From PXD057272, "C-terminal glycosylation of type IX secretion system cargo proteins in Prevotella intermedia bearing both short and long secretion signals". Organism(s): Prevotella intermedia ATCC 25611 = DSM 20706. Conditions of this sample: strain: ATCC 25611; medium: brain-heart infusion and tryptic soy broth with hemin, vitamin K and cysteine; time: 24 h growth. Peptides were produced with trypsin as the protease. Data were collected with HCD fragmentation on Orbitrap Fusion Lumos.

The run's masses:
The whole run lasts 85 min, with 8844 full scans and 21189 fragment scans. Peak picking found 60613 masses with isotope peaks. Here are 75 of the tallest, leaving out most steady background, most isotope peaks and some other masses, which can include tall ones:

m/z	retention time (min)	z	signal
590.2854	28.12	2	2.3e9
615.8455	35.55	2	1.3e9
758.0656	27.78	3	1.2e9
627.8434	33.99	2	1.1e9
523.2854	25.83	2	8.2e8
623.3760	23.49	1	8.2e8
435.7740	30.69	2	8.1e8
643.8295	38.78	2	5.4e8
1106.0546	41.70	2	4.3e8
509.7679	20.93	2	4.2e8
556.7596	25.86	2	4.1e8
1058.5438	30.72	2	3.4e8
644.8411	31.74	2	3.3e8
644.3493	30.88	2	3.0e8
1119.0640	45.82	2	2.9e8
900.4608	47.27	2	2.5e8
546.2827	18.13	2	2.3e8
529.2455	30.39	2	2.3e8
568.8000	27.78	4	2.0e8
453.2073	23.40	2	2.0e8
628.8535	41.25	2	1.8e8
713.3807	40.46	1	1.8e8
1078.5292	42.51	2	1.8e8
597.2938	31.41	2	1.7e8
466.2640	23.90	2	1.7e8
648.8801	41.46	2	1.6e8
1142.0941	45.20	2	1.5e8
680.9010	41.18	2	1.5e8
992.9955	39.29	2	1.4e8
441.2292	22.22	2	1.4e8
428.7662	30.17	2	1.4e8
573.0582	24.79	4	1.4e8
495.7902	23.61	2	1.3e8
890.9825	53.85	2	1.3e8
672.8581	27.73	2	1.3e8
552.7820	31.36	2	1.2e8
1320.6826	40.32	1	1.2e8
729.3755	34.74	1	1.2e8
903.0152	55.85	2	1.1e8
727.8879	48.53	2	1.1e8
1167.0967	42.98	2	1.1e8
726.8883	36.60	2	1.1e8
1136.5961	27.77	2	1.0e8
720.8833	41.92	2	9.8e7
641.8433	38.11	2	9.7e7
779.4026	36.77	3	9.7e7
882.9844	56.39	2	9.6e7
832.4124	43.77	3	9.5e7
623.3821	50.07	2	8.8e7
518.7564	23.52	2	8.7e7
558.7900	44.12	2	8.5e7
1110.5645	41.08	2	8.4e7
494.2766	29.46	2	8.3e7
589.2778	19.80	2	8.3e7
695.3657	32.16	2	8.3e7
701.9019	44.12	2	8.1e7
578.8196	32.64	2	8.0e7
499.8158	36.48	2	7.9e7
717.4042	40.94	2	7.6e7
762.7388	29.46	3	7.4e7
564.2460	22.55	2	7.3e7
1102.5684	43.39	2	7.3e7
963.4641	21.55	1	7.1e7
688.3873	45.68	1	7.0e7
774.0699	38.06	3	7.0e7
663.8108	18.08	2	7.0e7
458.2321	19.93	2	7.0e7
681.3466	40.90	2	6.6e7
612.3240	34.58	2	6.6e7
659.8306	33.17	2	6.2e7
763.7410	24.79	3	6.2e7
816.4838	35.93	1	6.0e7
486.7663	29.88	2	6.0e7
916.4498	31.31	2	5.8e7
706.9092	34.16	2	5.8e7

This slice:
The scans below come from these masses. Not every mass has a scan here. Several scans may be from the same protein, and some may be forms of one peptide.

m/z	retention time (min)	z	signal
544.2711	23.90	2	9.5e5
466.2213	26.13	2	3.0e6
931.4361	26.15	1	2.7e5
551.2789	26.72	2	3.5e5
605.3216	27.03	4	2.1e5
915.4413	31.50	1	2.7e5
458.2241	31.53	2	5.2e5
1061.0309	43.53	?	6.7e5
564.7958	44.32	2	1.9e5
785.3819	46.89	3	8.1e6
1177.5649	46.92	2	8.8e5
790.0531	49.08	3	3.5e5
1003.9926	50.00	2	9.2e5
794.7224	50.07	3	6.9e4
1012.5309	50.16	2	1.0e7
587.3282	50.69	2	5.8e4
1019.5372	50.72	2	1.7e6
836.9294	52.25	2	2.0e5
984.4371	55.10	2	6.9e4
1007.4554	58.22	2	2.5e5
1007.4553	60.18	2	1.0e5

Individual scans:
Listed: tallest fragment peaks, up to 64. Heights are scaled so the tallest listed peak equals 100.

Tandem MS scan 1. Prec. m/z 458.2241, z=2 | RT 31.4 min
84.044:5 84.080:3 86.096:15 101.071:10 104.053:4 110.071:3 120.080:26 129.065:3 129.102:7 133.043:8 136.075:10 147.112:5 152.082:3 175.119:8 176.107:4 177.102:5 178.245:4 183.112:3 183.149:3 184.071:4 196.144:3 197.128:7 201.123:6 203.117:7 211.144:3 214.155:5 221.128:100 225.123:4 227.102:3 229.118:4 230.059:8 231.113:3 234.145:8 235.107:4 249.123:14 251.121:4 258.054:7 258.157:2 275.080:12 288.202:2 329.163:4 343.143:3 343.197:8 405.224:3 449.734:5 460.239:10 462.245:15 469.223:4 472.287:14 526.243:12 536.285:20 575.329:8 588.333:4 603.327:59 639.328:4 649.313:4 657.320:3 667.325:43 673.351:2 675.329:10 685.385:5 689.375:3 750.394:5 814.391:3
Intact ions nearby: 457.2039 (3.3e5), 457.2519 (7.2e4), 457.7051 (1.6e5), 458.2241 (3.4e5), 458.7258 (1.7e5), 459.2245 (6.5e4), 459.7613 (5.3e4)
Peak identities: 175.119 [y1+ +R], 288.202 [y2+ +I], 536.285 [y4+ +TM[+15.9949]], 667.325 [y5+ +M], 814.391 [y6+ +F], 249.123 [b2+ +TF], 472.287 [y4-CH4SO+], 603.327 [y5-CH4SO+], 649.313 [y5-H2O+], 750.394 [y6-CH4SO+], 231.113 [b2-H2O+], 221.128 [a2+], 86.096 [imm L/I], 104.053 [imm M], 120.080 [imm F]
Likeliest peptide: TFMTM[+15.9949]IR
P(correct): 99%

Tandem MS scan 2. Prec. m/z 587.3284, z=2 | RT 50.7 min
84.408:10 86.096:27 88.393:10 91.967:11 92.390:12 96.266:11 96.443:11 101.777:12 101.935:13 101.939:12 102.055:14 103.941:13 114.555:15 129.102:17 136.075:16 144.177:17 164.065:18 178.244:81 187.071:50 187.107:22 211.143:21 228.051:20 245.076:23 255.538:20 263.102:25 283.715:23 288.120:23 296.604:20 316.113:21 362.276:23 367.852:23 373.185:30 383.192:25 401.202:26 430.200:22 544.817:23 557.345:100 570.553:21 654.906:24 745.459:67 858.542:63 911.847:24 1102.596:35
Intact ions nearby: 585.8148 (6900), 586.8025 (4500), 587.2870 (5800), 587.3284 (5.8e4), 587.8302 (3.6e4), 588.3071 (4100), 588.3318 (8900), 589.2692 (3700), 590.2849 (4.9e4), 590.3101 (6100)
Peak identities: 745.459 [y6+], 858.542 [y7+ +I], 187.071 [b2+ +AD], 316.113 [b3+ +E], 129.102 [y1-H2O+], 557.345 [y4-H2O+], 288.120 [a3+], 373.185 [internal AVW[+15.9949]], 86.096 [imm L/I], 102.055 [imm E]
Likeliest peptide: ADEIAVW[+15.9949]LLK
P(correct): 35%
Other candidates: something unlisted (prob. 65%)

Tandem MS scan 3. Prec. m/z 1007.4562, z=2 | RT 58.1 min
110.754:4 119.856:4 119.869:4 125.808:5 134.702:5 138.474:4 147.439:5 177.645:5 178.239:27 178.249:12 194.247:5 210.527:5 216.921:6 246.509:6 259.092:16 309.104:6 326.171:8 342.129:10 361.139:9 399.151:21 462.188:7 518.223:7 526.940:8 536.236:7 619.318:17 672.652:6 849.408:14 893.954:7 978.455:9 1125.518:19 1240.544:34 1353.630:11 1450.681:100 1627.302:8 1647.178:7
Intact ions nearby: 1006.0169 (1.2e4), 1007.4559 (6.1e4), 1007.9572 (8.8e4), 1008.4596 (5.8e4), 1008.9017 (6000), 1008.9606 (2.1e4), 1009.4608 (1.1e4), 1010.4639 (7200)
Peak identities: no assignments
Likeliest peptide: no reliable match

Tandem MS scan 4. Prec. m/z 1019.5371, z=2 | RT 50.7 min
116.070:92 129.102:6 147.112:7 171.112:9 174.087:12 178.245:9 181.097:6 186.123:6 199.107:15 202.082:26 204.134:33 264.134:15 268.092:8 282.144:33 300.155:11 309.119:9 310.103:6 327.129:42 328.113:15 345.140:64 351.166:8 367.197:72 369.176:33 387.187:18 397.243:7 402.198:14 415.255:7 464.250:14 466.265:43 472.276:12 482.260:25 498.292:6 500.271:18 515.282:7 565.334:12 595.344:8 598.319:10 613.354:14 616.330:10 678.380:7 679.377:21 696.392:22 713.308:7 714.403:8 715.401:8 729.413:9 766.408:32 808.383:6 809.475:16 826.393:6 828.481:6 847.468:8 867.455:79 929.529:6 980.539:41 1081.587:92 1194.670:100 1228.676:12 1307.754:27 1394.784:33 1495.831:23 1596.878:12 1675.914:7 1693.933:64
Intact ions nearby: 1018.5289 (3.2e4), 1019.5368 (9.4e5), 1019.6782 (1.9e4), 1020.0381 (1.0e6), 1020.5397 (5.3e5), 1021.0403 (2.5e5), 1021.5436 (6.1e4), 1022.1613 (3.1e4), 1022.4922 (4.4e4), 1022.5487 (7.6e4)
Peak identities: 147.112 [y1+ +K], 204.134 [y2+ +G], 367.197 [y3+ +Y], 466.265 [y4+ +V], 565.334 [y5+ +V], 679.377 [y6+ +N], 766.408 [y7+ +S], 867.455 [y8+ +T], 980.539 [y9+ +I], 1081.587 [y10+ +T], 1194.670 [y11+ +L], 1307.754 [y12+ +I], 1394.784 [y13+ +S], 1495.831 [y14+ +T], 1596.878 [y15+ +T], 1693.933 [y16+ +P], 847.468 [y16++], 202.082 [b2+ +NS], 345.140 [b3+ +E[+14.0157]], 129.102 [y1-H2O+], 186.123 [y2-H2O+], 482.260 [y9-NH3++], 1675.914 [y16-H2O+], 327.129 [b3-H2O+], 328.113 [b3-NH3+], 713.308 [b7-H2O+], 826.393 [b8-H2O+], 174.087 [a2+], 171.112 [internal PT-CO], 181.097 [internal PT-H2O], 199.107 [internal PT], 282.144 [internal PTT-H2O], 300.155 [internal PTT], 387.187 [internal PTTS], 402.198 [internal TSNV], 415.255 [internal TSIL], 500.271 [internal PTTSI], 613.354 [internal PTTSIL]
Likeliest peptide: NSE[+14.0157]PTTSILTITSNVVYGK
P(correct): 90%

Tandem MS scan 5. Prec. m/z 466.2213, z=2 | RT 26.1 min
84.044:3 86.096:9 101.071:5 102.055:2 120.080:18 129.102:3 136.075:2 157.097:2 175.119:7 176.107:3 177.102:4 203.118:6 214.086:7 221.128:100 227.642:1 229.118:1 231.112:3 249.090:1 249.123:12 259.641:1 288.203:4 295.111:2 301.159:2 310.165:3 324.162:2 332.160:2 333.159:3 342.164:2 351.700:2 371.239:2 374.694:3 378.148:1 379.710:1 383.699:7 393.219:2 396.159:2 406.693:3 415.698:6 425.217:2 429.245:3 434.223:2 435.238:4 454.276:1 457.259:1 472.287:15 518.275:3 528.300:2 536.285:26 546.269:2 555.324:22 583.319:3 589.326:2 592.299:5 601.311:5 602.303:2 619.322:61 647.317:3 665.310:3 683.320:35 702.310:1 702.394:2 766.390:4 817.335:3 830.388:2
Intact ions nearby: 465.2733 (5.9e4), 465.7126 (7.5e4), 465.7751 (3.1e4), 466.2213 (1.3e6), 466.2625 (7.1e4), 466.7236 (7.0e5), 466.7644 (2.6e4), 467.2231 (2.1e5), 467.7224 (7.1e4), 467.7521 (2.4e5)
Against scan 1, this peptide measures about 15.99 Da heavier. Recurring here: that scan's b2+, y1+, y2+ and y4+. Shifted by that mass: scan 1's y5+ to 683.320, y6+ to 830.388.
Peak identities: 175.119 [y1+ +R], 288.203 [y2+ +I], 435.238 [y3+ +M[+15.9949]], 536.285 [y4+ +T], 683.320 [y5+ +M[+15.9949]], 342.164 [y5++], 830.388 [y6+ +F], 415.698 [y6++], 249.123 [b2+ +TF], 396.159 [b3+ +M[+15.9949]], 371.239 [y3-CH4SO+], 472.287 [y4-CH4SO+], 518.275 [y4-H2O+], 259.641 [y4-H2O++], 619.322 [y5-CH4SO+], 665.310 [y5-H2O+], 310.165 [y5-CH4SO++], 333.159 [y5-H2O++], 766.390 [y6-CH4SO+], 383.699 [y6-CH4SO++], 406.693 [y6-H2O++], 231.112 [b2-H2O+], 332.160 [b3-CH4SO+], 378.148 [b3-H2O+], 221.128 [a2+], 434.223 [p-CH4SO++], 249.090 [internal M[+15.9949]T], 295.111 [internal FM[+15.9949]], 86.096 [imm L/I], 120.080 [imm F]
Likeliest peptide: TFM[+15.9949]TM[+15.9949]IR
P(correct): 99%

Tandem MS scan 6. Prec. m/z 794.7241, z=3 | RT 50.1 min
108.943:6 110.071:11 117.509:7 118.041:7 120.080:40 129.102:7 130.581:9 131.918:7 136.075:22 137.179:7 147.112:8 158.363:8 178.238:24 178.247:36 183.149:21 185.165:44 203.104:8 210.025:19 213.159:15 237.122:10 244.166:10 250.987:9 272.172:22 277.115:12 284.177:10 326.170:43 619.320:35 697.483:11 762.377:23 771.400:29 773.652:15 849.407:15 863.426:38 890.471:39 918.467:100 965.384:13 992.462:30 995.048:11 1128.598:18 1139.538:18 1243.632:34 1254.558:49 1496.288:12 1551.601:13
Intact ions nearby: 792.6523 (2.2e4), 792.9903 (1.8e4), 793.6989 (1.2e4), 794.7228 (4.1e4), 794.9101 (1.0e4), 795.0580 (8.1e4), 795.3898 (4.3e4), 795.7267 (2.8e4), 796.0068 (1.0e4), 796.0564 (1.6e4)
Peak identities: 272.172 [y2+ +PR], 619.320 [y5+ +GE[+14.0157]F], 762.377 [y6+ +E[+14.0157]], 863.426 [y7+ +T], 992.462 [y8+ +E], 1139.538 [y9+ +F], 1254.558 [y10+ +D], 213.159 [b2+ +IV], 771.400 [b7+], 918.467 [b8+ +F], 1128.598 [b10+ +PL], 1243.632 [b11+ +D], 185.165 [a2+], 890.471 [a8+], 326.170 [internal PLD], 120.080 [imm F]
Likeliest peptide: IVRDETGFPLDFETE[+14.0157]GE[+14.0157]FPR
P(correct): 90%

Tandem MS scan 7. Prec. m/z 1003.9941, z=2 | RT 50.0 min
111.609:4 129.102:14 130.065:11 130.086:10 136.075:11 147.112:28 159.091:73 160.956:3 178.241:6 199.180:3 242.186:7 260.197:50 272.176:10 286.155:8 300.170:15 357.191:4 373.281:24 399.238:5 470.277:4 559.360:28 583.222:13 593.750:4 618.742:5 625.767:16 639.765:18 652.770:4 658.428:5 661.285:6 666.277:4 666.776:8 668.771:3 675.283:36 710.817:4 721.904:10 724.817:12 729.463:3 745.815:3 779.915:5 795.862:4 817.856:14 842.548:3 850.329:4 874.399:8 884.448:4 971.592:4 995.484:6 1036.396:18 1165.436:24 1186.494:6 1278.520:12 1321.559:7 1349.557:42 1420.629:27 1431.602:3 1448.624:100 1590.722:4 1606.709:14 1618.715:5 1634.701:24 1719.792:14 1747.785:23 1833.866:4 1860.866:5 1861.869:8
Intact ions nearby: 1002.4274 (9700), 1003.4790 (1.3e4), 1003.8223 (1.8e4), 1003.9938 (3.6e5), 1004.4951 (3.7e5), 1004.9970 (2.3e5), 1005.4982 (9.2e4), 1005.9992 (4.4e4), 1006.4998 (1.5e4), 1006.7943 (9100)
Peak identities: 147.112 [y1+ +K], 260.197 [y2+ +L], 373.281 [y3+ +L], 559.360 [y4+ +W], 658.428 [y5+ +V], 729.463 [y6+ +A], 842.548 [y7+ +I], 971.592 [y8+ +E], 721.904 [y12++], 850.329 [b7+], 1036.396 [b9+ +AD], 1165.436 [b10+ +E], 583.222 [b10++], 1278.520 [b11+ +I], 639.765 [b11++], 1349.557 [b12+ +A], 675.283 [b12++], 1448.624 [b13+ +V], 724.817 [b13++], 1634.701 [b14+ +W], 817.856 [b14++], 1747.785 [b15+ +L], 874.399 [b15++], 1860.866 [b16+ +L], 129.102 [y1-H2O+], 130.086 [y1-NH3+], 242.186 [y2-H2O+], 666.277 [b12-H2O++], 1431.602 [b13-NH3+], 1321.559 [a12+], 1420.629 [a13+], 1606.709 [a14+], 1719.792 [a15+], 995.484 [p-NH3++], 272.176 [internal WL-CO], 286.155 [internal VW], 300.170 [internal WL], 357.191 [internal AVW], 399.238 [internal VWL], 470.277 [internal IAVW], 136.075 [imm Y], 159.091 [imm W], 1861.869 [b16+ M+1]
Likeliest peptide: YGNDDERADEIAVWLLK
P(correct): 99%

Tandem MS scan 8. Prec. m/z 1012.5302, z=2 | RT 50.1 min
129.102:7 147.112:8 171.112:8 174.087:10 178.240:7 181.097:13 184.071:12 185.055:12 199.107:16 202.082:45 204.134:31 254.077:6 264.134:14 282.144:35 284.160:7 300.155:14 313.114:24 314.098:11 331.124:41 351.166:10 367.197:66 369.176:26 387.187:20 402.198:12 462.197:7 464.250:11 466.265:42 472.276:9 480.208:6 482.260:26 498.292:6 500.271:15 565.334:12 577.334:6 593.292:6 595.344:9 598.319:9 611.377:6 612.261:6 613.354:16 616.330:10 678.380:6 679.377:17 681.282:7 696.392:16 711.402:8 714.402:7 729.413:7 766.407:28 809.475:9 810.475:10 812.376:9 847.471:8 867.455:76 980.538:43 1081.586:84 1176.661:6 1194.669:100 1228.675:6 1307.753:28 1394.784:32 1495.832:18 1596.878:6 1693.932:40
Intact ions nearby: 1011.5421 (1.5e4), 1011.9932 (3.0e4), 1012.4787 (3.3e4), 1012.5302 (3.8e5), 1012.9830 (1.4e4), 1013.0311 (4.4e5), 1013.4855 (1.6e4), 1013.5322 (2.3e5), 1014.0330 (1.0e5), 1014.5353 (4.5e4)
Relative to scan 4, the neutral mass is about 14.01 Da lighter. The peaks in common include scan 4's y10+, y11+, y12+, y13+, y14+, y15+, y16+ and y16++. Moved by the same mass: that scan's b3+ to 331.124.
Peak identities: 147.112 [y1+ +K], 204.134 [y2+ +G], 367.197 [y3+ +Y], 466.265 [y4+ +V], 565.334 [y5+ +V], 679.377 [y6+ +N], 766.407 [y7+ +S], 867.455 [y8+ +T], 980.538 [y9+ +I], 1081.586 [y10+ +T], 1194.669 [y11+ +L], 1307.753 [y12+ +I], 1394.784 [y13+ +S], 1495.832 [y14+ +T], 1596.878 [y15+ +T], 1693.932 [y16+ +P], 847.471 [y16++], 202.082 [b2+ +NS], 331.124 [b3+ +E], 129.102 [y1-H2O+], 482.260 [y9-NH3++], 1176.661 [y11-H2O+], 184.071 [b2-H2O+], 185.055 [b2-NH3+], 313.114 [b3-H2O+], 314.098 [b3-NH3+], 612.261 [b6-H2O+], 812.376 [b8-H2O+], 174.087 [a2+], 171.112 [internal PT-CO], 181.097 [internal PT-H2O], 199.107 [internal PT], 282.144 [internal PTT-H2O], 300.155 [internal PTT], 387.187 [internal PTTS], 402.198 [internal TSNV], 500.271 [internal PTTSI], 613.354 [internal PTTSIL]
Likeliest peptide: NSEPTTSILTITSNVVYGK
P(correct): 99%

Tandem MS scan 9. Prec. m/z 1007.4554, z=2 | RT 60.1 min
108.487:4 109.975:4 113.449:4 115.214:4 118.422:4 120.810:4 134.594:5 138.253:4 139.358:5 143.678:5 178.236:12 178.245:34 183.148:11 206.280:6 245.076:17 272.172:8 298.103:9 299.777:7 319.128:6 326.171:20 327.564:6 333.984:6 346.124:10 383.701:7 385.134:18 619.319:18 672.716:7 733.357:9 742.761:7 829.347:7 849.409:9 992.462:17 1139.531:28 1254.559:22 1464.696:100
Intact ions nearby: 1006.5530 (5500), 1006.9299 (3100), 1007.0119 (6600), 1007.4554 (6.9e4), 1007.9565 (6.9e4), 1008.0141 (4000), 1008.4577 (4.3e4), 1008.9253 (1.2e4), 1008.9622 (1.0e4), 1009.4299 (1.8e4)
Relative to scan 6, this peptide measures about 368.25 Da lighter. Shared peaks include that scan's y2+, y5+, y8+, y9+ and y10+.
Peak identities: 272.172 [y2+ +PR], 619.319 [y5+ +GE[+14.0157]F], 849.409 [y7+ +TE], 992.462 [y8+ +E[+14.0157]], 1139.531 [y9+ +F], 1254.559 [y10+ +D], 1464.696 [y12+ +PL], 245.076 [b2+ +DE], 346.124 [b3+ +T], 385.134 [b4-H2O+], 326.171 [internal PLD]
Likeliest peptide: DETGFPLDFE[+14.0157]TEGE[+14.0157]FPR
P(correct): 85%
Other candidates: something unlisted (prob. 15%)

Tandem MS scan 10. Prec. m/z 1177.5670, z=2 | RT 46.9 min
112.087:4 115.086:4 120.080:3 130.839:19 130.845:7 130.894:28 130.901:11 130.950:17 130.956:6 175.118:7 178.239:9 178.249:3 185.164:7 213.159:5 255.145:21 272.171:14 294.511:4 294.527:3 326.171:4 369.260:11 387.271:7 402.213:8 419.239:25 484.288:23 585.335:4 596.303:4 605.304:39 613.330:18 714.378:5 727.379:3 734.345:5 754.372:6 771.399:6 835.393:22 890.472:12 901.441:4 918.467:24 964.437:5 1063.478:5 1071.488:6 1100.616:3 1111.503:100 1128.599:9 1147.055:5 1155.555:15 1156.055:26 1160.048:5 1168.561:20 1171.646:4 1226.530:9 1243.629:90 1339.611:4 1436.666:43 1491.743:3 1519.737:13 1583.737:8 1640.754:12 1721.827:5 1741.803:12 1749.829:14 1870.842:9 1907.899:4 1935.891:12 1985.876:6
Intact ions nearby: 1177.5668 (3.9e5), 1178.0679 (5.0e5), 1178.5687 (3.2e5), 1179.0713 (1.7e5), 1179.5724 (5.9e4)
Against scan 6, this peptide measures about 28.03 Da lighter. The peaks in common include that scan's b2+, b7+, b8+, b10+, b11+ and y2+. Shifted by that mass: that scan's y6+ to 734.345, y7+ to 835.393, y8+ to 964.437, y9+ to 1111.503, y10+ to 1226.530.
Peak identities: 175.118 [y1+ +R], 272.171 [y2+ +P], 419.239 [y3+ +F], 605.304 [y5+ +GE], 734.345 [y6+ +E], 835.393 [y7+ +T], 964.437 [y8+ +E], 1111.503 [y9+ +F], 1226.530 [y10+ +D], 1339.611 [y11+ +L], 1436.666 [y12+ +P], 1583.737 [y13+ +F], 1640.754 [y14+ +G], 1741.803 [y15+ +T], 1870.842 [y16+ +E], 1985.876 [y17+ +D], 1071.488 [y18++ +R], 213.159 [b2+ +IV], 369.260 [b3+ +R], 484.288 [b4+ +D], 613.330 [b5+ +E], 714.378 [b6+ +T], 771.399 [b7+ +G], 918.467 [b8+ +F], 1128.599 [b10+ +PL], 1243.629 [b11+ +D], 1519.737 [b13+ +FE], 1749.829 [b15+ +TE], 1935.891 [b17+ +GE], 255.145 [y2-NH3+], 402.213 [y3-NH3+], 596.303 [b5-NH3+], 754.372 [b7-NH3+], 901.441 [b8-NH3+], 185.164 [a2+], 585.335 [a5+], 890.472 [a8+], 1491.743 [a13+], 1721.827 [a15+], 1907.899 [a17+], 1168.561 [p-H2O++], 326.171 [internal PLD], 112.087 [imm R-NH3], 120.080 [imm F]
Likeliest peptide: IVRDETGFPLDFETEGEFPR
P(correct): 99%

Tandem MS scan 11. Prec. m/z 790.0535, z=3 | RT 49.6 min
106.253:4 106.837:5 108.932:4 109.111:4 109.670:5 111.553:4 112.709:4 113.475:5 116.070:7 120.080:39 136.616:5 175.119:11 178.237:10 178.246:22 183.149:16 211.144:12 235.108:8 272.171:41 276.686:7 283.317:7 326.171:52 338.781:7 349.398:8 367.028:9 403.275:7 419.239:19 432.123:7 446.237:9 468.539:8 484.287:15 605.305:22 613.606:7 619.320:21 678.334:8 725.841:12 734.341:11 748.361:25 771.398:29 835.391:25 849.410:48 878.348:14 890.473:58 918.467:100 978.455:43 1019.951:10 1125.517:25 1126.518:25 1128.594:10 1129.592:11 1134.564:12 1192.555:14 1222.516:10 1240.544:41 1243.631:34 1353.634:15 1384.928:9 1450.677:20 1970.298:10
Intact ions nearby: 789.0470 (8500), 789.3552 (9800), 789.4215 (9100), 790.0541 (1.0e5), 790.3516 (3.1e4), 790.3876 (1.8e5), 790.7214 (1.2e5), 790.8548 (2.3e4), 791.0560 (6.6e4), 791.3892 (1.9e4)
Peak identities: 175.119 [y1+ +R], 272.171 [y2+ +P], 419.239 [y3+ +F], 605.305 [y5+ +GE], 748.361 [y6+ +E[+14.0157]], 849.410 [y7+ +T], 978.455 [y8+ +E], 1125.517 [y9+ +F], 1240.544 [y10+ +D], 1353.634 [y11+ +L], 1450.677 [y12+ +P], 725.841 [y12++], 484.287 [b4+], 771.398 [b7+ +ETG], 918.467 [b8+ +F], 1128.594 [b10+ +PL], 1243.631 [b11+ +D], 890.473 [a8+], 183.149 [internal PL-CO], 211.144 [internal PL], 326.171 [internal PLD], 120.080 [imm F], 1126.518 [y9+ M+1], 1129.592 [b10+ M+1]
Likeliest peptide: IVRDETGFPLDFETE[+14.0157]GEFPR
P(correct): 45%
Other candidates: IVRDETGFPLDFETEGE[+14.0157]FPR (prob. 40%); something unlisted (prob. 15%)
Same sequence; the site is what is uncertain.

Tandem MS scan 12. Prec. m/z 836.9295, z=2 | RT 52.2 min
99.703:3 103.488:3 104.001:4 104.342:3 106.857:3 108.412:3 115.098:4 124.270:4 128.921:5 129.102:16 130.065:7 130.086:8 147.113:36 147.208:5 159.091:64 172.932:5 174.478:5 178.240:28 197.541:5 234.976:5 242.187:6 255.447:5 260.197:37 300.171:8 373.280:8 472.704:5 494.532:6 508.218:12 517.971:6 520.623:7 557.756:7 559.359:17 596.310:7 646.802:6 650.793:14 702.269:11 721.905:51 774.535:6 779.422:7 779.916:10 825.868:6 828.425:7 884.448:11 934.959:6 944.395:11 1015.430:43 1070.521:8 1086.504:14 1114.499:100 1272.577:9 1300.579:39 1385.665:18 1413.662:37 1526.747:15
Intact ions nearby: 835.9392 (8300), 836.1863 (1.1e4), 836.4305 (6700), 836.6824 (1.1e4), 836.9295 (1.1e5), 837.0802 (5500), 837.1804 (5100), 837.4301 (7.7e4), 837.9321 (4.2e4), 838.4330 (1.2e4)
Against scan 7, this peptide measures about 334.13 Da lighter. Shared peaks include scan 7's y1+, y2+, y3+, y4+ and y12++. Moved by the same mass, divided by the ion's charge: that scan's b9+ to 702.269 (b6+ here), b11+ to 944.395 (b8+ here), b11++ to 472.704 (b8++ here), b12+ to 1015.430 (b9+ here), b12++ to 508.218 (b9++ here).
Peak identities: 147.113 [y1+ +K], 260.197 [y2+ +L], 373.280 [y3+ +L], 559.359 [y4+ +W], 721.905 [y12++], 779.422 [y13++ +D], 702.269 [b6+], 944.395 [b8+ +EI], 472.704 [b8++], 1015.430 [b9+ +A], 508.218 [b9++], 1114.499 [b10+ +V], 557.756 [b10++], 1300.579 [b11+ +W], 650.793 [b11++], 1413.662 [b12+ +L], 1526.747 [b13+ +L], 129.102 [y1-H2O+], 130.086 [y1-NH3+], 242.187 [y2-H2O+], 1086.504 [a10+], 1272.577 [a11+], 1385.665 [a12+], 300.171 [internal WL], 159.091 [imm W]
Likeliest peptide: DDERADEIAVWLLK
P(correct): 99%

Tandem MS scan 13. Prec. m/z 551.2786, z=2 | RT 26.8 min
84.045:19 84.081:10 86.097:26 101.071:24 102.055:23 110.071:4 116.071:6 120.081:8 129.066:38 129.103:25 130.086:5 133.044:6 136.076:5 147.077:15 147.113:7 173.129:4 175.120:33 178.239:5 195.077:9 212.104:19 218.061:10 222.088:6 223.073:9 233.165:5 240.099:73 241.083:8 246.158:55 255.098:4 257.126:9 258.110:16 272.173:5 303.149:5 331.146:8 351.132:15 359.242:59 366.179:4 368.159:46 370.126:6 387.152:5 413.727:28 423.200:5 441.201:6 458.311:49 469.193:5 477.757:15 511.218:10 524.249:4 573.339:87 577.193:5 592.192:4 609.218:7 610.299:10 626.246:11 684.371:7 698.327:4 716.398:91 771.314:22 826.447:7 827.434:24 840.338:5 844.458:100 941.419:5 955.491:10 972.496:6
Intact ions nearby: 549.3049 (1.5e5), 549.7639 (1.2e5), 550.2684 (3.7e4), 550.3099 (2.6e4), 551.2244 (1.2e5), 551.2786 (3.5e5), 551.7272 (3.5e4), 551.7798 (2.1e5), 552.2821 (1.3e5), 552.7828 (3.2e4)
Peak identities: 175.120 [y1+ +R], 246.158 [y2+ +A], 359.242 [y3+ +I], 458.311 [y4+ +V], 573.339 [y5+ +D], 716.398 [y6+ +E[+14.0157]], 844.458 [y7+ +Q], 258.110 [b2+ +EQ], 826.447 [y7-H2O+], 827.434 [y7-NH3+], 413.727 [y7-H2O++], 955.491 [y8-NH3+], 477.757 [y8-H2O++], 240.099 [b2-H2O+], 241.083 [b2-NH3+], 368.159 [b3-H2O+], 511.218 [b4-H2O+], 626.246 [b5-H2O+], 102.055 [a1+], 257.126 [internal QQ], 387.152 [internal QE[+14.0157]D], 84.045 [imm E-H2O], 86.097 [imm L/I], 101.071 [imm Q]
Likeliest peptide: EQQE[+14.0157]DVIAR
P(correct): 90%

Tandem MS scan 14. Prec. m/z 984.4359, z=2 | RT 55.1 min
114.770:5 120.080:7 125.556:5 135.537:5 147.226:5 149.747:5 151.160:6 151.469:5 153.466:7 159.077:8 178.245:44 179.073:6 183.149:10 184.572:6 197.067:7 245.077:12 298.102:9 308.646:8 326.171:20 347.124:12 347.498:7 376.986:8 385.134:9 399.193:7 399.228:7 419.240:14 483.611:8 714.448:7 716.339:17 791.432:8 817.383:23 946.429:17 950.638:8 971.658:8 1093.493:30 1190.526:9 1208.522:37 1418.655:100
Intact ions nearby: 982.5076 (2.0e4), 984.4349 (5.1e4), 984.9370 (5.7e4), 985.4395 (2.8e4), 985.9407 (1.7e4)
Peak identities: 419.240 [y3+ +FPR], 716.339 [y6+ +E[-18.0106]GE], 817.383 [y7+ +T], 946.429 [y8+ +E], 1093.493 [y9+ +F], 1208.522 [y10+ +D], 1418.655 [y12+ +PL], 245.077 [b2+ +DE], 385.134 [b4-H2O+], 159.077 [internal TG], 298.102 [internal E[-18.0106]GE], 326.171 [internal PLD], 120.080 [imm F]
Likeliest peptide: DETGFPLDFETE[-18.0106]GEFPR
P(correct): 45%
Other candidates: DETGFPLDFETEGE[-18.0106]FPR (prob. 45%); something unlisted (prob. 10%)
Same sequence; the site is what is uncertain.

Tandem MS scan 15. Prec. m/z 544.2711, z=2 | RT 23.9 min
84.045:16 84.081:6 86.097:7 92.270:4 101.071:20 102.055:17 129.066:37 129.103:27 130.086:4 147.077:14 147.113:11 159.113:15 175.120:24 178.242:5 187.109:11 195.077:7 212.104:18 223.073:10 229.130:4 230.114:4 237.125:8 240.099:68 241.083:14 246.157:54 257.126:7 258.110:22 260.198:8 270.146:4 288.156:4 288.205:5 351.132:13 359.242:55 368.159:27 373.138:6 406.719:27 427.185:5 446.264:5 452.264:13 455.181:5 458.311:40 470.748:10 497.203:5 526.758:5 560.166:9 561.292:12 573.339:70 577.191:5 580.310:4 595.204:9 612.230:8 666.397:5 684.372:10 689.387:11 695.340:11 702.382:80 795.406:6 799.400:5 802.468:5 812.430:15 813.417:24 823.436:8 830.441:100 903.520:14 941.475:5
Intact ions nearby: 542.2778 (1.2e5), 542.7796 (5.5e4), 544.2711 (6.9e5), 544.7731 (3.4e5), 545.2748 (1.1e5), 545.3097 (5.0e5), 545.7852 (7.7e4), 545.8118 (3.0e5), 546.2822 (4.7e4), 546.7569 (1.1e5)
Compared with scan 13, this peptide measures about 14.01 Da lighter. The peaks in common include scan 13's b2+, y1+, y2+, y3+, y4+ and y5+. Moved by the same mass: scan 13's y6+ to 702.382, y7+ to 830.441.
Peak identities: 175.120 [y1+ +R], 246.157 [y2+ +A], 359.242 [y3+ +I], 458.311 [y4+ +V], 573.339 [y5+ +D], 702.382 [y6+ +E], 830.441 [y7+ +Q], 258.110 [b2+ +EQ], 229.130 [y2-NH3+], 684.372 [y6-H2O+], 812.430 [y7-H2O+], 813.417 [y7-NH3+], 406.719 [y7-H2O++], 941.475 [y8-NH3+], 470.748 [y8-H2O++], 240.099 [b2-H2O+], 241.083 [b2-NH3+], 368.159 [b3-H2O+], 497.203 [b4-H2O+], 612.230 [b5-H2O+], 102.055 [a1+], 230.114 [a2+], 257.126 [internal QQ], 373.138 [internal QED], 84.045 [imm E-H2O], 86.097 [imm L/I], 101.071 [imm Q]
Likeliest peptide: EQQEDVIAR
P(correct): 99%

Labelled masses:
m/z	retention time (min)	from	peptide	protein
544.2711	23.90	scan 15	EQQEDVIAR	pflB
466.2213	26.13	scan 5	TFM[+15.9949]TM[+15.9949]IR	pflB
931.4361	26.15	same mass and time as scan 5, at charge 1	TFM[+15.9949]TM[+15.9949]IR	pflB
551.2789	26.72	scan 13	EQQE[+14.0157]DVIAR	pflB
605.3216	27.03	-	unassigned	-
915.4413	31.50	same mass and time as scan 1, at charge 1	TFMTM[+15.9949]IR	pflB
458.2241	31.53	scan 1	TFMTM[+15.9949]IR	pflB
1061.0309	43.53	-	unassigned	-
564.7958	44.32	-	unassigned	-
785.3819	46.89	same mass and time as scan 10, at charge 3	IVRDETGFPLDFETEGEFPR	pflB
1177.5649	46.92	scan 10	IVRDETGFPLDFETEGEFPR	pflB
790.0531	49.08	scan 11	IVRDETGFPLDFETE[+14.0157]GEFPR (site uncertain)	pflB
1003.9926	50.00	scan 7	YGNDDERADEIAVWLLK	pflB
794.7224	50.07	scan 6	IVRDETGFPLDFETE[+14.0157]GE[+14.0157]FPR	pflB
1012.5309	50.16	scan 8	NSEPTTSILTITSNVVYGK	pflB
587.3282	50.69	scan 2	ADEIAVW[+15.9949]LLK (only a guess)	pflB, if the peptide is right
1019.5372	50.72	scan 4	NSE[+14.0157]PTTSILTITSNVVYGK	pflB
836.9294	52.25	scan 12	DDERADEIAVWLLK	pflB
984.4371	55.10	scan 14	DETGFPLDFETE[-18.0106]GEFPR (site uncertain)	pflB
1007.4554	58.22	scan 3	unassigned	-
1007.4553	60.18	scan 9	DETGFPLDFE[+14.0157]TEGE[+14.0157]FPR	pflB

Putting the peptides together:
- Scans 1, 4, 5, 6, 7, 8, 9, 10, 11, 12, 13, 14 and 15: 7 peptides of Formate acetyltransferase (pflB, A0A2D3LN74). These scans cover residues 538-581, 588-606 and 734-742 of its 748 residues. Scan 2 may belong here too.